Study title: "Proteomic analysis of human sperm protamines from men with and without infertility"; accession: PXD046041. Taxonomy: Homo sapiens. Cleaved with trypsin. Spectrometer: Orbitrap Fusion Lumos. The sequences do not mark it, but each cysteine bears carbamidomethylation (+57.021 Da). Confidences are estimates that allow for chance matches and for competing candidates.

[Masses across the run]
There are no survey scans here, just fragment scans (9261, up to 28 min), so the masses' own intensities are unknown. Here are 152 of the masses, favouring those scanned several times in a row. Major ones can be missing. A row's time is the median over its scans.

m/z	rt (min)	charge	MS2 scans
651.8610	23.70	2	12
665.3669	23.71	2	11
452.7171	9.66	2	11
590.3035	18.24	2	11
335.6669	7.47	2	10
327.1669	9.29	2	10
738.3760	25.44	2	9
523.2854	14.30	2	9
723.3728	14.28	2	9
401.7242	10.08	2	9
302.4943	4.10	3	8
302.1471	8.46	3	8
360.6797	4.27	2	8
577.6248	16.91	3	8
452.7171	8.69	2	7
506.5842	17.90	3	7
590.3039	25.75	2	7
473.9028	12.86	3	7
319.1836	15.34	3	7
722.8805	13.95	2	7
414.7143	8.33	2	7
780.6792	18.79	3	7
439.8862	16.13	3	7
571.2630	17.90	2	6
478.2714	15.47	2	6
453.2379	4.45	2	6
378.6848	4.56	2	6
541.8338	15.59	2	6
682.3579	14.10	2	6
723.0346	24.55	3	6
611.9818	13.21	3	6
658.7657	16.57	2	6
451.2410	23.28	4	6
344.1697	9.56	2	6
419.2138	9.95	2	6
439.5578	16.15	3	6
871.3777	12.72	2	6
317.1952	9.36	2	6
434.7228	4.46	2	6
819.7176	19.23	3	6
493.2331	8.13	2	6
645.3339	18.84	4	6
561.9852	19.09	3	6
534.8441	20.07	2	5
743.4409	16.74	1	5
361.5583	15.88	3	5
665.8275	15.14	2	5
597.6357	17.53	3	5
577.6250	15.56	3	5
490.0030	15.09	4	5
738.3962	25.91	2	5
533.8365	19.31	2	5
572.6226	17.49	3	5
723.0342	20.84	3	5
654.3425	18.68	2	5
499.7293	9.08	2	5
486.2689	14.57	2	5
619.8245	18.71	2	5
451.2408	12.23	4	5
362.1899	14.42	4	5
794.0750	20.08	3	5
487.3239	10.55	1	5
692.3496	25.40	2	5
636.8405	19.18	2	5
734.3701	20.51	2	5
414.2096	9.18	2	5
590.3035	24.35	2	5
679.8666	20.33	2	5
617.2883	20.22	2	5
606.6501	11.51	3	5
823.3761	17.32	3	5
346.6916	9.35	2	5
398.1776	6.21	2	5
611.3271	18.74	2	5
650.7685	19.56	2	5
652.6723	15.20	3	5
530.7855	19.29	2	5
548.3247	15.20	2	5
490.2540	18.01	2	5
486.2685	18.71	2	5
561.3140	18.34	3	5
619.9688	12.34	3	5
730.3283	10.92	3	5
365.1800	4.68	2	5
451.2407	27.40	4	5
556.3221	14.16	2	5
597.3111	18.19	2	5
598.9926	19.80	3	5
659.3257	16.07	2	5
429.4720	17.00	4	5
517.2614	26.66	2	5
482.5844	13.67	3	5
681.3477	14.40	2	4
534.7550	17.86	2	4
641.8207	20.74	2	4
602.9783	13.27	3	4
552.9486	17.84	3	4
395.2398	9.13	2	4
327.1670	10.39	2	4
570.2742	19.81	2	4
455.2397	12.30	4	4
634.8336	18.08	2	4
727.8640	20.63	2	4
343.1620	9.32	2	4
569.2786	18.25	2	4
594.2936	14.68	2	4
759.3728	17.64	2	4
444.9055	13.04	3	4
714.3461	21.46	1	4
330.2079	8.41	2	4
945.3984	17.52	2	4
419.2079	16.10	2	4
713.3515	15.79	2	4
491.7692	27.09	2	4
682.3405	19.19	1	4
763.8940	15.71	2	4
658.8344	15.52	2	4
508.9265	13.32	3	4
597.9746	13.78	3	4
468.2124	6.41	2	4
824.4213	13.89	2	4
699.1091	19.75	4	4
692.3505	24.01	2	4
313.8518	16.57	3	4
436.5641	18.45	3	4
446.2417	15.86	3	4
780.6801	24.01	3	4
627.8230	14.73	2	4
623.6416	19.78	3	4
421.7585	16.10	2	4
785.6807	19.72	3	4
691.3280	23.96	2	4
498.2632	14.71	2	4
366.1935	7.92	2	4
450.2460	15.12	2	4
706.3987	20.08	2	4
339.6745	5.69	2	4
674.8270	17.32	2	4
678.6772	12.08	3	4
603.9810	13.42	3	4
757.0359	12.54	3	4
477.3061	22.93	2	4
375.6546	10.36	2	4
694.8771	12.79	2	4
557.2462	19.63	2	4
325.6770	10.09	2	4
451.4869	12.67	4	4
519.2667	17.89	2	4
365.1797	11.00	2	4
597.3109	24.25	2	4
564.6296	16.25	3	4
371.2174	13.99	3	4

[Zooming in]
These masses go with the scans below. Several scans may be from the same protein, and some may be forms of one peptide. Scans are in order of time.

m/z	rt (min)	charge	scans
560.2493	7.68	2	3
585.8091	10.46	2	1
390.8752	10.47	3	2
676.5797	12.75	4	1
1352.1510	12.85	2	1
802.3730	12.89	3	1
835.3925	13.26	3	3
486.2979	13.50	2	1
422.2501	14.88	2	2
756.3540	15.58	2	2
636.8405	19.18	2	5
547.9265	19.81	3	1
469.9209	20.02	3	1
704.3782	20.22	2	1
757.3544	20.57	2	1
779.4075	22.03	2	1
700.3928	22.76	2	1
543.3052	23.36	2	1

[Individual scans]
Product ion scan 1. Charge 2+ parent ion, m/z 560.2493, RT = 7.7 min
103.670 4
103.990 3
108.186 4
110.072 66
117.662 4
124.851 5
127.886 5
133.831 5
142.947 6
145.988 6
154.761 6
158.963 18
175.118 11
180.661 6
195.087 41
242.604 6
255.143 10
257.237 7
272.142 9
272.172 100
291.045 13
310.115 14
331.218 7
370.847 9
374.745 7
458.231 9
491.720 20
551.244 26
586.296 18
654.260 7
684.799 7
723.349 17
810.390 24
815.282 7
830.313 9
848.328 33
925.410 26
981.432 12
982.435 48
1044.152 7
Annotation:
110.072 → immonium H
175.118 → y1
195.087 → b2
255.143 → y2-NH3
272.172 → y2
310.115 → b3
458.231 → y4
491.720 → y9++
551.244 → prec-H2O++
586.296 → y5
723.349 → y6
810.390 → y7
830.313 → b8-H2O
848.328 → b8
925.410 → y8
982.435 → y9
Best hit: HGN[Deamidated]SHQGEPR [high]

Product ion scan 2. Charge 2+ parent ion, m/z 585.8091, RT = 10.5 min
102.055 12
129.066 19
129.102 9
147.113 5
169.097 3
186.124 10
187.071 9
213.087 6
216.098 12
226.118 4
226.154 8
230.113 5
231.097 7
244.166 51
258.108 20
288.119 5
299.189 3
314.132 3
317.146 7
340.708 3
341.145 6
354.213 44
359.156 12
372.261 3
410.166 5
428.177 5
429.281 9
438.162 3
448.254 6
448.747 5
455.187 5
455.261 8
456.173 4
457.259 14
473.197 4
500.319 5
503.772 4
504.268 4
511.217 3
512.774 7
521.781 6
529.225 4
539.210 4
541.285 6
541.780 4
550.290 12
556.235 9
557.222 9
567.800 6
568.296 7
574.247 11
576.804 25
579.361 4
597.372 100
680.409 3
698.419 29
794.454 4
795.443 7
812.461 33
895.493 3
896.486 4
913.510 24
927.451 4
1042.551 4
Annotation:
102.055 → immonium E
129.066 → b2
129.102 → y1-H2O
147.113 → y1
169.097 → internal-PA
186.124 → internal-GK
187.071 → internal-GE
213.087 → internal-ET-H2O
216.098 → internal-TN
226.118 → internal-PAG
226.154 → y2-H2O
230.113 → a3
231.097 → internal-ET
244.166 → y2
258.108 → b3
288.119 → internal-GET
299.189 → y6++
317.146 → internal-TNT
340.708 → y7-H2O++
341.145 → b4-H2O
354.213 → internal-PAGK
359.156 → b4
372.261 → y3
429.281 → y4
448.254 → y9-H2O++
448.747 → y9-NH3++
455.187 → b5-H2O
456.173 → b5-NH3
457.259 → y9++
473.197 → b5
500.319 → y5
512.774 → y10-H2O++
521.781 → y10++
541.285 → y11-H2O++
541.780 → y11-NH3++
550.290 → y11++
556.235 → b6-H2O
557.222 → b6-NH3
574.247 → b6
576.804 → prec-H2O++
597.372 → y6
680.409 → y7-H2O
698.419 → y7
794.454 → y8-H2O
795.443 → y8-NH3
812.461 → y8
895.493 → y9-H2O
896.486 → y9-NH3
913.510 → y9
927.451 → b10
1042.551 → y10
Best hit: AGETNTPAGKPK [high]

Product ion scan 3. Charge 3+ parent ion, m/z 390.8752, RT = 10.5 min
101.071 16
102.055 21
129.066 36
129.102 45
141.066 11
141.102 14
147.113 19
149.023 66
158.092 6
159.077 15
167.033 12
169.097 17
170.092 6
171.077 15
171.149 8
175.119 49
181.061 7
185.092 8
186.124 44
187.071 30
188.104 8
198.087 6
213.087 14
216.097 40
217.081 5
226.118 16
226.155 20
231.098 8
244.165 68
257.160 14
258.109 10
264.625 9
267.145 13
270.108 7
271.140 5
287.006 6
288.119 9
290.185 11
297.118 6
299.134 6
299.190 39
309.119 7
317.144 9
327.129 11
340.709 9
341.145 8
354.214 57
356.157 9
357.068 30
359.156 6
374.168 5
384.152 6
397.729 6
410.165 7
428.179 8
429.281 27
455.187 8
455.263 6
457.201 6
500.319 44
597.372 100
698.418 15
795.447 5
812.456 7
The same neutral mass as scan 2, in a different charge state and at about the same time. Recurring here: that scan's y1, y2, y4, y5, y6, y6++, y7 and y8.
Annotation:
101.071 → a2
102.055 → immonium E
129.066 → b2
129.102 → y1-H2O
147.113 → y1
226.118 → internal-PAG
226.155 → y2-H2O
244.165 → y2
257.160 → internal-AGK
258.109 → b3
270.108 → internal-GET-H2O
288.119 → internal-GET
299.134 → internal-TNT-H2O
299.190 → y6++
317.144 → internal-TNT
340.709 → y7-H2O++
341.145 → b4-H2O
354.214 → internal-PAGK
359.156 → b4
397.729 → y8-H2O++
429.281 → y4
455.187 → b5-H2O
500.319 → y5
597.372 → y6
698.418 → y7
812.456 → y8
Best hit: AGETNTPAGKPK [high]

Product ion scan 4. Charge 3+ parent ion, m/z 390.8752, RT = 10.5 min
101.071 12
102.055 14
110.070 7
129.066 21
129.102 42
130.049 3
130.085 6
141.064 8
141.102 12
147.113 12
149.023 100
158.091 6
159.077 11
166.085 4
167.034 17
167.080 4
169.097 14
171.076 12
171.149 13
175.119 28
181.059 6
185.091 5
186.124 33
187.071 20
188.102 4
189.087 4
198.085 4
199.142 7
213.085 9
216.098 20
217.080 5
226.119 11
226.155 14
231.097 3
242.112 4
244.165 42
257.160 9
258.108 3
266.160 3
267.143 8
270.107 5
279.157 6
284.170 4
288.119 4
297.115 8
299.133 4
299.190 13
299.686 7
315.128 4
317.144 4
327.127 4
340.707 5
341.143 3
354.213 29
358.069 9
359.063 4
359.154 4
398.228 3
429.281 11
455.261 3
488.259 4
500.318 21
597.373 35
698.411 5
The same precursor as scan 3 and at about the same time. Recurring here: scan 3's b4, y1, y2, y4, y5, y6, y6++ and y7.
Annotation:
101.071 → a2
102.055 → immonium E
129.066 → b2
129.102 → y1-H2O
130.085 → y1-NH3
147.113 → y1
226.119 → internal-PAG
226.155 → y2-H2O
244.165 → y2
257.160 → internal-AGK
258.108 → b3
270.107 → internal-GET-H2O
288.119 → internal-GET
299.133 → internal-TNT-H2O
299.190 → y6++
317.144 → internal-TNT
340.707 → y7-H2O++
341.143 → b4-H2O
354.213 → internal-PAGK
359.154 → b4
429.281 → y4
500.318 → y5
597.373 → y6
698.411 → y7
Best hit: AGETNTPAGKPK [high]

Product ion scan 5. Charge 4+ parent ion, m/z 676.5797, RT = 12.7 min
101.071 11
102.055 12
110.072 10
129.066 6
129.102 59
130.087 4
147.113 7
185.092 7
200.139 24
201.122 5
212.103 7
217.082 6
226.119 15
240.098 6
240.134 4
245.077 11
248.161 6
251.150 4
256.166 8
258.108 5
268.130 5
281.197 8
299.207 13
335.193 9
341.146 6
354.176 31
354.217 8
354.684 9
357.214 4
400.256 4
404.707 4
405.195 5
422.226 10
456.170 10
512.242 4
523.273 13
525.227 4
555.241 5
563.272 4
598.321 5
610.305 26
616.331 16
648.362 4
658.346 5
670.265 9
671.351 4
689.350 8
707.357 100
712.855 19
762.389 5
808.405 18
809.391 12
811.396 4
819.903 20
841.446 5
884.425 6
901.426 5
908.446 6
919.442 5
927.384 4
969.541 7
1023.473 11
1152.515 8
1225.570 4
Annotation:
101.071 → immonium Q
102.055 → immonium E
129.102 → y1-H2O
130.087 → y1-NH3
147.113 → y1
185.092 → internal-PS
200.139 → b2
201.122 → internal-VT
212.103 → internal-PN
217.082 → internal-SE
226.119 → internal-PQ
240.098 → internal-EQ-H2O
245.077 → internal-ED
248.161 → y2
258.108 → internal-EQ
281.197 → b3-H2O
299.207 → b3
335.193 → y3
341.146 → internal-PNE
400.256 → b4
404.707 → y8++
405.195 → y4-NH3
422.226 → y4
456.170 → internal-PNED
523.273 → y5
555.241 → internal-PNEDV
598.321 → b6-H2O
610.305 → y6
616.331 → b6
670.265 → internal-PNEDVD
689.350 → y7-H2O
707.357 → y7
712.855 → b13++
762.389 → b14++
808.405 → y8
811.396 → b15-NH3++
819.903 → b15++
841.446 → b8
884.425 → b16++
919.442 → y9-NH3
969.541 → b9
Best hit: AKVTSEPQKPNEDVDEQTPSTSSTK [high]

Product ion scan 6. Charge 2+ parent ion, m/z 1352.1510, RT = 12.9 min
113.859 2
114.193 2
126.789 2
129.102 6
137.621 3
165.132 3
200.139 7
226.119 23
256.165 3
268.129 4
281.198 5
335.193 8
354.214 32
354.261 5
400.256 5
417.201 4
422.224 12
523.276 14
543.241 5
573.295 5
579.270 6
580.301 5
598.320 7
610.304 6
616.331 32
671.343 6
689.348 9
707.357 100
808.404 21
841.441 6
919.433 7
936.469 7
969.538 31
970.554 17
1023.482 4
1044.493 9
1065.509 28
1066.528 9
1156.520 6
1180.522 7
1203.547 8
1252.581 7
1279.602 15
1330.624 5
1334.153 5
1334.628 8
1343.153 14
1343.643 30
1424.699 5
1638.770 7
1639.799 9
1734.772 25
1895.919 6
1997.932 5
The same neutral mass as scan 5, at another charge and at about the same time. The peaks in common include scan 5's b8, b9, y3, y4, y5, y6, y7 and y8.
Annotation:
129.102 → y1-H2O
200.139 → b2
226.119 → internal-PQ
281.198 → b3-H2O
335.193 → y3
354.214 → internal-PQK
400.256 → b4
417.201 → internal-VTSE
422.224 → y4
523.276 → y5
598.320 → b6-H2O
610.304 → y6
616.331 → b6
689.348 → y7-H2O
707.357 → y7
808.404 → y8
841.441 → b8
919.433 → y9-NH3
936.469 → y9
969.538 → b9
1044.493 → y19++
1065.509 → y10
1180.522 → y11
1252.581 → y23++
1279.602 → y12
1343.153 → prec-H2O++
1343.643 → prec-NH3++
1424.699 → b13
1734.772 → y16
1895.919 → b17
Best hit: AKVTSEPQKPNEDVDEQTPSTSSTK [high]

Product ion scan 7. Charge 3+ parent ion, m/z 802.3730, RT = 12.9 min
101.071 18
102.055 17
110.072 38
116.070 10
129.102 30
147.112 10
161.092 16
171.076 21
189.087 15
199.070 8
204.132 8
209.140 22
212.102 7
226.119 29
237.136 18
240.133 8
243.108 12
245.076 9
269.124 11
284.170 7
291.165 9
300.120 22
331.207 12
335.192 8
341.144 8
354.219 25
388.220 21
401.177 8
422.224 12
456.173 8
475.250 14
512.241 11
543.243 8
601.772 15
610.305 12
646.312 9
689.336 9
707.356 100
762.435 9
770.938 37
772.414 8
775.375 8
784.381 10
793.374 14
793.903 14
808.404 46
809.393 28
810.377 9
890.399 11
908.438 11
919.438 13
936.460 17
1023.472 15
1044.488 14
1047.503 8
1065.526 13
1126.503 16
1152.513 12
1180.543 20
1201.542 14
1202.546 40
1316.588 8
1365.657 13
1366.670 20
Against scan 6, the neutral mass is about 298.19 Da lighter. Shared peaks include that scan's y3, y4, y6, y7, y8, y9, y11 and y19++. Shifted by that mass: that scan's b8 to 543.243 (b5 here), b13 to 1126.503 (b10 here).
Annotation:
101.071 → immonium Q
102.055 → immonium E
116.070 → y2-NH3++
129.102 → y1-H2O
147.112 → y1
161.092 → a2
171.076 → b2-H2O
189.087 → b2
300.120 → b3-H2O
335.192 → y3
341.144 → internal-PNE
422.224 → y4
456.173 → internal-PNED
543.243 → b5
610.305 → y6
707.356 → y7
808.404 → y8
919.438 → y9-NH3
936.460 → y9
1044.488 → y19++
1047.503 → y10-H2O
1126.503 → b10
1180.543 → y11
Best hit: TSEPQKPNEDVDEQTPSTSSTK [high]

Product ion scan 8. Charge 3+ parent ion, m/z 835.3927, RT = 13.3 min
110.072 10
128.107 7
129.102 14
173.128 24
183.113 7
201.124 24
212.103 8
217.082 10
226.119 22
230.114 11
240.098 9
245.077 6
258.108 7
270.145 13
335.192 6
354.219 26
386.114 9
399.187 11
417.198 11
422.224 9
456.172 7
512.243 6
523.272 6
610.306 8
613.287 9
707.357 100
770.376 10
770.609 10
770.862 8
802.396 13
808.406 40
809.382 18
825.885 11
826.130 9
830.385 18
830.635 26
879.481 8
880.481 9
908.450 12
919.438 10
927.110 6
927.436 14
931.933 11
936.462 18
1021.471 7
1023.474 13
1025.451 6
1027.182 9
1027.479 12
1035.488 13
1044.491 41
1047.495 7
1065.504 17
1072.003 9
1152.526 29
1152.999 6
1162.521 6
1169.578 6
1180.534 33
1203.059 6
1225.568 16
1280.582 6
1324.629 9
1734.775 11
Relative to scan 7, this peptide measures about 99.06 Da heavier. Recurring here: that scan's y3, y4, y6, y7, y8, y9, y11 and y19++. Moved by the same mass: that scan's b10 to 1225.568 (b11 here).
Annotation:
129.102 → y1-H2O
173.128 → a2
183.113 → b2-H2O
201.124 → b2
212.103 → internal-PN
217.082 → internal-SE
226.119 → internal-PQ
230.114 → internal-QT
240.098 → internal-EQ-H2O
245.077 → internal-ED
258.108 → internal-EQ
270.145 → b3-H2O
335.192 → y3
399.187 → b4-H2O
417.198 → b4
422.224 → y4
456.172 → internal-PNED
523.272 → y5
610.306 → y6
613.287 → b11++
707.357 → y7
808.406 → y8
919.438 → y9-NH3
931.933 → y17++
936.462 → y9
1035.488 → y19-H2O++
1044.491 → y19++
1047.495 → y10-H2O
1065.504 → y10
1152.526 → y21++
1162.521 → y11-H2O
1180.534 → y11
1203.059 → y22++
1225.568 → b11
1324.629 → b12
1734.775 → y16
Best hit: VTSEPQKPNEDVDEQTPSTSSTK [high]

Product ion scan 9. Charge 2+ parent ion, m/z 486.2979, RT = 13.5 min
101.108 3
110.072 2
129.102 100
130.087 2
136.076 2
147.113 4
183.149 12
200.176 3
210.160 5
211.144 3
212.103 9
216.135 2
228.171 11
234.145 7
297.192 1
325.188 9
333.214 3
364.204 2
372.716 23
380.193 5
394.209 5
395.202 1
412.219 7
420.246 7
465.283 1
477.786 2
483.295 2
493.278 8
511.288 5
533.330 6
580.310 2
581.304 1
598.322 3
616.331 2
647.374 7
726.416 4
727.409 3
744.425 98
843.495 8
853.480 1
Annotation:
101.108 → a1
129.102 → y1-H2O
130.087 → y1-NH3
147.113 → y1
200.176 → a2
210.160 → b2-H2O
211.144 → b2-NH3
212.103 → internal-PN
216.135 → y2-H2O
228.171 → b2
234.145 → y2
325.188 → internal-PNL
333.214 → y3
364.204 → y7-NH3++
372.716 → y7++
412.219 → internal-PNLS
420.246 → y4
477.786 → prec-NH3++
511.288 → internal-PNLSV
533.330 → y5
598.322 → internal-PNLSVS
647.374 → y6
726.416 → y7-H2O
744.425 → y7
843.495 → y8
Best hit: KVPNLSVSK [high]

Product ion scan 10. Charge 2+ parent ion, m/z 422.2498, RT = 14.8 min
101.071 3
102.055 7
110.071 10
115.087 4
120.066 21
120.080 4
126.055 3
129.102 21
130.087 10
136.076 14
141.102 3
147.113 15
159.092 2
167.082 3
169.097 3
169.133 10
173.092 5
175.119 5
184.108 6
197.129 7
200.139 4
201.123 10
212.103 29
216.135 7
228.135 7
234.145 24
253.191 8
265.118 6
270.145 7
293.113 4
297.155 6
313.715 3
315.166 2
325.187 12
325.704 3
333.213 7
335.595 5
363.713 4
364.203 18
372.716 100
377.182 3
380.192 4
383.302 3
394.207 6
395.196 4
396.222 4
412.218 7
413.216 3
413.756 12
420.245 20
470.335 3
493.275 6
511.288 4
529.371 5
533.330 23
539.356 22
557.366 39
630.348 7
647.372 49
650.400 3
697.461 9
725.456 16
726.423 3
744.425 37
Relative to scan 9, this peptide measures about 128.10 Da lighter. Recurring here: scan 9's y1, y2, y3, y4, y5, y6, y7 and y7++.
Annotation:
129.102 → y1-H2O
130.087 → y1-NH3
147.113 → y1
169.133 → a2
184.108 → internal-PN-CO
197.129 → b2
200.139 → internal-NL-CO
201.123 → internal-LS
212.103 → internal-PN
216.135 → y2-H2O
228.135 → internal-NL
234.145 → y2
297.155 → internal-NLS-H2O
315.166 → internal-NLS
325.187 → internal-PNL
333.213 → y3
363.713 → y7-H2O++
364.203 → y7-NH3++
372.716 → y7++
412.218 → internal-PNLS
420.245 → y4
493.275 → b5-H2O
511.288 → b5
533.330 → y5
630.348 → y6-NH3
647.372 → y6
744.425 → y7
Best hit: VPNLSVSK [high]

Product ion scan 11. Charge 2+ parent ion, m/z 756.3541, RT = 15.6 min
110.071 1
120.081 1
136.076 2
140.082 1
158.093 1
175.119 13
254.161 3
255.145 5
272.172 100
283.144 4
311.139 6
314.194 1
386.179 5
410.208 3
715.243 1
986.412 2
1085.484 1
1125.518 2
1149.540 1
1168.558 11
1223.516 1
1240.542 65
Annotation:
120.081 → immonium F
136.076 → immonium Y
158.093 → y1-NH3
175.119 → y1
254.161 → y2-H2O
255.145 → y2-NH3
272.172 → y2
283.144 → a2
311.139 → b2
386.179 → internal-DNR
410.208 → b3
986.412 → y8-NH3
1085.484 → y9-NH3
1125.518 → b9
1223.516 → b10-NH3
1240.542 → b10
Best hit: FYVVACDNRDPR [fairly high]

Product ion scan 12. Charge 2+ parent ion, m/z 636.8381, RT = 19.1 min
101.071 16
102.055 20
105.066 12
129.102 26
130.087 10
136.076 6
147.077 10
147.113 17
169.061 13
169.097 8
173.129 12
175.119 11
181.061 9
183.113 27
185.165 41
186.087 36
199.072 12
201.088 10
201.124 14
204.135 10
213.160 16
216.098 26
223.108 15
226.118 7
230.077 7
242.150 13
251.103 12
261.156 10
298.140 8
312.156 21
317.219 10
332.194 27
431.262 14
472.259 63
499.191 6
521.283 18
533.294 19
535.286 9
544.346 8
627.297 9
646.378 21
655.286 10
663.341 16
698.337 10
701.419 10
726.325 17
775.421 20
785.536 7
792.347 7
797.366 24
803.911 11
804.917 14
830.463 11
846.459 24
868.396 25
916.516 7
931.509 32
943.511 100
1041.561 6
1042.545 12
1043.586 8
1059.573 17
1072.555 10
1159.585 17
Annotation:
102.055 → immonium E
129.102 → y1-H2O
130.087 → y1-NH3
147.113 → y1
173.129 → a2
183.113 → b2-H2O
201.124 → b2
298.140 → internal-EPA
312.156 → b3-H2O
317.219 → y3
472.259 → y9++
533.294 → y5
627.297 → b6
646.378 → y6
775.421 → y7
846.459 → y8
943.511 → y9
1072.555 → y10
1159.585 → y11
Best hit: LSEPAELTDAVK [high]

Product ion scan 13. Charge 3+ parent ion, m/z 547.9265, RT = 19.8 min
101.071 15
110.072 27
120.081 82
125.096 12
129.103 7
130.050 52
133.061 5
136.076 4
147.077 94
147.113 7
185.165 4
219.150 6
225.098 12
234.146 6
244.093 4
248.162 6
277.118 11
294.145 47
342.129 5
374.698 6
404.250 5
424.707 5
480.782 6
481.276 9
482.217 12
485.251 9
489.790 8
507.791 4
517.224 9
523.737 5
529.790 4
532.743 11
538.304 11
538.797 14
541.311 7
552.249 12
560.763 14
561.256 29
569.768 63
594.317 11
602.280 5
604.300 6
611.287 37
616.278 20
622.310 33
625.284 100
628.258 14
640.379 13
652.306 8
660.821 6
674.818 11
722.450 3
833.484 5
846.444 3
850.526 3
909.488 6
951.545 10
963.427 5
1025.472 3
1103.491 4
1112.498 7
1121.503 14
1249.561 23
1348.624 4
Annotation:
101.071 → immonium Q
110.072 → immonium H
120.081 → immonium F
130.050 → y1-NH3
147.077 → y1
225.098 → b2
277.118 → y2-NH3
294.145 → y2
342.129 → internal-PED
424.707 → b7++
482.217 → b8++
485.251 → b4
523.737 → b9-H2O++
532.743 → b9++
552.249 → b10-H2O++
561.256 → b10++
594.317 → a5
604.300 → b5-H2O
616.278 → b11-H2O++
622.310 → b5
625.284 → b11++
628.258 → internal-PEDTGQ
674.818 → b12++
963.427 → b8
1103.491 → b10-H2O
1121.503 → b10
1249.561 → b11
1348.624 → b12
Best hit: HSLFHPEDTGQVFQ [high]

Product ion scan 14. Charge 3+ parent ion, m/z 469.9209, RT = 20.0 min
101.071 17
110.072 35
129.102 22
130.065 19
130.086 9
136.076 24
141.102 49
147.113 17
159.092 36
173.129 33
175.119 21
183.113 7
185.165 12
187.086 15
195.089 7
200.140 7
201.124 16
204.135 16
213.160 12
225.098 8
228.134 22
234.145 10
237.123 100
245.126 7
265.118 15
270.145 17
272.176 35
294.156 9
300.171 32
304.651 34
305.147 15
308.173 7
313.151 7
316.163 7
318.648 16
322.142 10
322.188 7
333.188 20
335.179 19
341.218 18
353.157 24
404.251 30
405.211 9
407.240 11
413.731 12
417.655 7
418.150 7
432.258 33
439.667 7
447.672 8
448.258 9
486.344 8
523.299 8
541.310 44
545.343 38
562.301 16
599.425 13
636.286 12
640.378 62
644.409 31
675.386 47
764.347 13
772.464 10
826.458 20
Annotation:
101.071 → immonium Q
110.072 → immonium H
159.092 → immonium W
175.119 → y1
225.098 → b2
245.126 → y2-NH3
313.151 → internal-SQP
316.163 → y3-NH3
318.648 → b5++
333.188 → y3
341.218 → internal-QVL
353.157 → b3
432.258 → y4
545.343 → y5
636.286 → b5
644.409 → y6
764.347 → b6
772.464 → y7
Best hit: HSQPWQVLVASR [high]
Probably co-isolated: LWVHGLSK/2 at m/z 470.27, with y1 147.113, y2 234.145, b2 300.171, y4 404.251, y5 541.310, y6 640.378, y7 826.458

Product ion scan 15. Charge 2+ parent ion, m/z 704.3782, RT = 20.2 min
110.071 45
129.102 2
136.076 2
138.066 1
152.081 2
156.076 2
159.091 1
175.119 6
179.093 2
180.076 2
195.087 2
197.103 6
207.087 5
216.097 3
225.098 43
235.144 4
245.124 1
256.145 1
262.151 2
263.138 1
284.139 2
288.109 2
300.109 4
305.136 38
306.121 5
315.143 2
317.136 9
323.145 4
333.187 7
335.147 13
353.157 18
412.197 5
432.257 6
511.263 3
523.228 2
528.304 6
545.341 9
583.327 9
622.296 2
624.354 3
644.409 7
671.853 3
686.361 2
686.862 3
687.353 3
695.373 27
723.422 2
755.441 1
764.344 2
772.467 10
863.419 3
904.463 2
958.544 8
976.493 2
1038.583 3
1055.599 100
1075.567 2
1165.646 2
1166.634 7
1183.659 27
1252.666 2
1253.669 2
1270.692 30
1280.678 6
Same neutral mass as scan 14, at another charge and at about the same time. Recurring here: scan 14's b3, b6, y1, y3, y4, y5, y6 and y7.
Annotation:
110.071 → immonium H
159.091 → immonium W
175.119 → y1
197.103 → a2
207.087 → b2-H2O
216.097 → internal-SQ
225.098 → b2
245.124 → y2-NH3
256.145 → internal-PW-CO
262.151 → y2
284.139 → internal-PW
315.143 → internal-WQ
333.187 → y3
335.147 → b3-H2O
353.157 → b3
412.197 → internal-QPW
432.257 → y4
511.263 → internal-PWQV
528.304 → y9++
545.341 → y5
583.327 → y10-H2O++
624.354 → internal-PWQVL
644.409 → y6
695.373 → prec-H2O++
723.422 → internal-PWQVLV
755.441 → y7-NH3
764.344 → b6
772.467 → y7
863.419 → b7
958.544 → y8
976.493 → b8
1055.599 → y9
1075.567 → b9
1165.646 → y10-H2O
1166.634 → y10-NH3
1183.659 → y10
1253.669 → y11-NH3
1270.692 → y11
Best hit: HSQPWQVLVASR [high]

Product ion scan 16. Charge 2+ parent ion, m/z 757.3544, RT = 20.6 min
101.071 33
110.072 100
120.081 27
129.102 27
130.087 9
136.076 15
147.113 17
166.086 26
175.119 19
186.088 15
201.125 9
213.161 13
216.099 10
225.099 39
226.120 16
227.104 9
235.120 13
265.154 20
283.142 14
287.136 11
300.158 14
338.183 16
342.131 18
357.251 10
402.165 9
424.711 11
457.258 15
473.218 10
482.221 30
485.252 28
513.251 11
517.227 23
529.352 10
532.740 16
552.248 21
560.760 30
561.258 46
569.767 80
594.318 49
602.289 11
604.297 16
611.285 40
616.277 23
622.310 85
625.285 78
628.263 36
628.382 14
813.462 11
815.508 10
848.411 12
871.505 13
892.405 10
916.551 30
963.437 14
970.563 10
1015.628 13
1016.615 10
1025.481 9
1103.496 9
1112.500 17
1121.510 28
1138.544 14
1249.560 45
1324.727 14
Relative to scan 13, the neutral mass is about 128.06 Da lighter. Shared peaks include that scan's b7++, b8, b8++, b9++, b10, b10++, b11 and b11++. Moved by the same mass: scan 13's y2 to 166.086 (y1 here).
Annotation:
101.071 → immonium Q
110.072 → immonium H
120.081 → immonium F
166.086 → y1
186.088 → internal-GQ
201.125 → internal-SL
225.099 → b2
227.104 → internal-PE
235.120 → internal-HP
265.154 → y2
287.136 → internal-TGQ
338.183 → b3
342.131 → internal-PED
402.165 → internal-DTGQ
424.711 → b7++
457.258 → a4
473.218 → b8-H2O++
482.221 → b8++
485.252 → b4
532.740 → b9++
552.248 → b10-H2O++
561.258 → b10++
594.318 → a5
604.297 → b5-H2O
616.277 → b11-H2O++
622.310 → b5
625.285 → b11++
628.263 → internal-PEDTGQ
848.411 → b7
892.405 → y8
963.437 → b8
1103.496 → b10-H2O
1121.510 → b10
1249.560 → b11
Best hit: HSLFHPEDTGQVF [high]

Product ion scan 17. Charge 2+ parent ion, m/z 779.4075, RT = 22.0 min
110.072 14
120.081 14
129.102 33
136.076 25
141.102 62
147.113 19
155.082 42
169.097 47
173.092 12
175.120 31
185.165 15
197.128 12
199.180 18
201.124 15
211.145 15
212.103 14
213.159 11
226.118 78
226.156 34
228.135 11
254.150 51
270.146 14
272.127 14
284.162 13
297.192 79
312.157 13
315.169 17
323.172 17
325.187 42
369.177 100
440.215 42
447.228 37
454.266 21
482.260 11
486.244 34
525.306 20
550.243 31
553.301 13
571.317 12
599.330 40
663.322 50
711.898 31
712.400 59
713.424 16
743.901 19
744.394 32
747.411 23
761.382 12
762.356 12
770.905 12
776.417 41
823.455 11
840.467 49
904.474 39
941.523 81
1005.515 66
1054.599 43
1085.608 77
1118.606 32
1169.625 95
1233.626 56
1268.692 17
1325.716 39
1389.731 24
Annotation:
141.102 → a2
169.097 → b2
175.120 → y1
226.118 → b3
254.150 → internal-PGV
272.127 → internal-GVD
297.192 → a4
325.187 → b4
369.177 → internal-PGVD
440.215 → b5
482.260 → internal-PGVDL
486.244 → y4-CH4SO
525.306 → a6
550.243 → y4
553.301 → b6
599.330 → y5-CH4SO
663.322 → y5
743.901 → y13++
747.411 → prec-CH4SO++
770.905 → prec-NH3++
776.417 → y6
840.467 → y7-CH4SO
904.474 → y7
941.523 → y8-CH4SO
1005.515 → y8
1054.599 → y9-CH4SO
1118.606 → y9
1169.625 → y10-CH4SO
1233.626 → y10
1268.692 → y11-CH4SO
1325.716 → y12-CH4SO
1389.731 → y12
Best hit: APGVDLTQLLNNM[Oxidation]R [high]

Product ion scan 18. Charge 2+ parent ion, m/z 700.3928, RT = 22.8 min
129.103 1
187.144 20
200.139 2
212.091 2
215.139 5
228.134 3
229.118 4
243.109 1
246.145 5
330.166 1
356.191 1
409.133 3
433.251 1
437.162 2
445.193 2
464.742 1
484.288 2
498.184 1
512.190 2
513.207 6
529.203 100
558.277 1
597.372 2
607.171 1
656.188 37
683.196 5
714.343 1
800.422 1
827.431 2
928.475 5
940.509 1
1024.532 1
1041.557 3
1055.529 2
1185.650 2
Annotation:
187.144 → a2
215.139 → b2
228.134 → y2-H2O
229.118 → y2-NH3
246.145 → y2
330.166 → b3
356.191 → internal-NQI
445.193 → b4
464.742 → b8++
484.288 → internal-LKNQ
558.277 → b5
800.422 → b7
928.475 → b8
1024.532 → b9-NH3
1041.557 → b9
1185.650 → y10
Best hit: TIDDLKNQILNL [high]

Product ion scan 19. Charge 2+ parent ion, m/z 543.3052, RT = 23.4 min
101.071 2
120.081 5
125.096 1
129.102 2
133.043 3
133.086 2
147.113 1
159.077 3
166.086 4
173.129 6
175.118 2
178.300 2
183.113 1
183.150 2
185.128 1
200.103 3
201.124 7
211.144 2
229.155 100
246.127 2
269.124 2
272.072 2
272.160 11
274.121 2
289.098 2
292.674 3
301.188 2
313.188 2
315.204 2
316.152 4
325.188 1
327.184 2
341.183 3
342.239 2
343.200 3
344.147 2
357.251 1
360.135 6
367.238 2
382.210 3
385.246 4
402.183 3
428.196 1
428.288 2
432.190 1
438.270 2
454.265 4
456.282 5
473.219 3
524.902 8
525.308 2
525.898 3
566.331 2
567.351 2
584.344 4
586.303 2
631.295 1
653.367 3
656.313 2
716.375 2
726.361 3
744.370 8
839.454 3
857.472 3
Annotation:
101.071 → immonium Q
133.043 → immonium C(cam)
159.077 → b2
185.128 → internal-LA
200.103 → internal-AQ
211.144 → y2-H2O
229.155 → y2
246.127 → internal-CL-CO
272.160 → b3
274.121 → internal-CL
289.098 → internal-QC
313.188 → internal-LAQ
342.239 → y3
357.251 → a4
360.135 → internal-AQC
367.238 → b4-H2O
385.246 → b4
402.183 → internal-QCL
428.288 → a5
438.270 → b5-H2O
456.282 → b5
473.219 → internal-LAQC
566.331 → b6-H2O
584.344 → b6
716.375 → a7
726.361 → b7-H2O
744.370 → b7
839.454 → b8-H2O
Best hit: TGILAQCLPL [high]

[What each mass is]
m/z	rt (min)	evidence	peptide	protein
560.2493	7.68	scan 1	HGN[Deamidated]SHQGEPR	KRT10 (or a close relative), a contaminant
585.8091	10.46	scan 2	AGETNTPAGKPK	CXorf51A
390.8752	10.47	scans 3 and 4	AGETNTPAGKPK	CXorf51A
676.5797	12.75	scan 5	AKVTSEPQKPNEDVDEQTPSTSSTK	CXorf51A
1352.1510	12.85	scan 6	AKVTSEPQKPNEDVDEQTPSTSSTK	CXorf51A
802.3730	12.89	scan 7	TSEPQKPNEDVDEQTPSTSSTK	CXorf51A
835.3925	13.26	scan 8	VTSEPQKPNEDVDEQTPSTSSTK	CXorf51A
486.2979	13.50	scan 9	KVPNLSVSK	H1-6
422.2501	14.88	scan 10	VPNLSVSK	H1-6
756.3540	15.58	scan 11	FYVVACDNRDPR	RNASE3
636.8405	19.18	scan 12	LSEPAELTDAVK	KLK3
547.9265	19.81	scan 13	HSLFHPEDTGQVFQ	KLK3
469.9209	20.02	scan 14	HSQPWQVLVASR	KLK3
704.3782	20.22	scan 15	HSQPWQVLVASR	KLK3
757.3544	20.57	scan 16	HSLFHPEDTGQVF	KLK3
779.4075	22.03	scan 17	APGVDLTQLLNNM[Oxidation]R	KRT10 (or a close relative), a contaminant
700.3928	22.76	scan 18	TIDDLKNQILNL	KRT10 (or a close relative), a contaminant
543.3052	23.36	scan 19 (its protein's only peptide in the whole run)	TGILAQCLPL	LRCOL1 (rests on one peptide)

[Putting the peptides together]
- Scans 1, 17 and 18: 3 peptides of Keratin, type I cytoskeletal 10 (KRT10, P13645), a common contaminant. These scans cover residues 185-194, 202-213 and 309-322 of its 584 residues.
- Scans 2, 3, 4, 5, 6, 7 and 8: 4 peptides of Uncharacterized protein CXorf51A (CXorf51A, A0A1B0GTR3). These scans cover residues 2-26 and 64-75 of its 108 residues.
- Scans 9 and 10: 2 peptides of Histone H1t (H1-6, P22492). These scans cover residues 38-46 of its 207 residues.
- Scans 12, 13, 14, 15 and 16: 4 peptides of Prostate-specific antigen (KLK3, P07288). These scans cover residues 34-45, 78-91 and 126-137 of its 261 residues.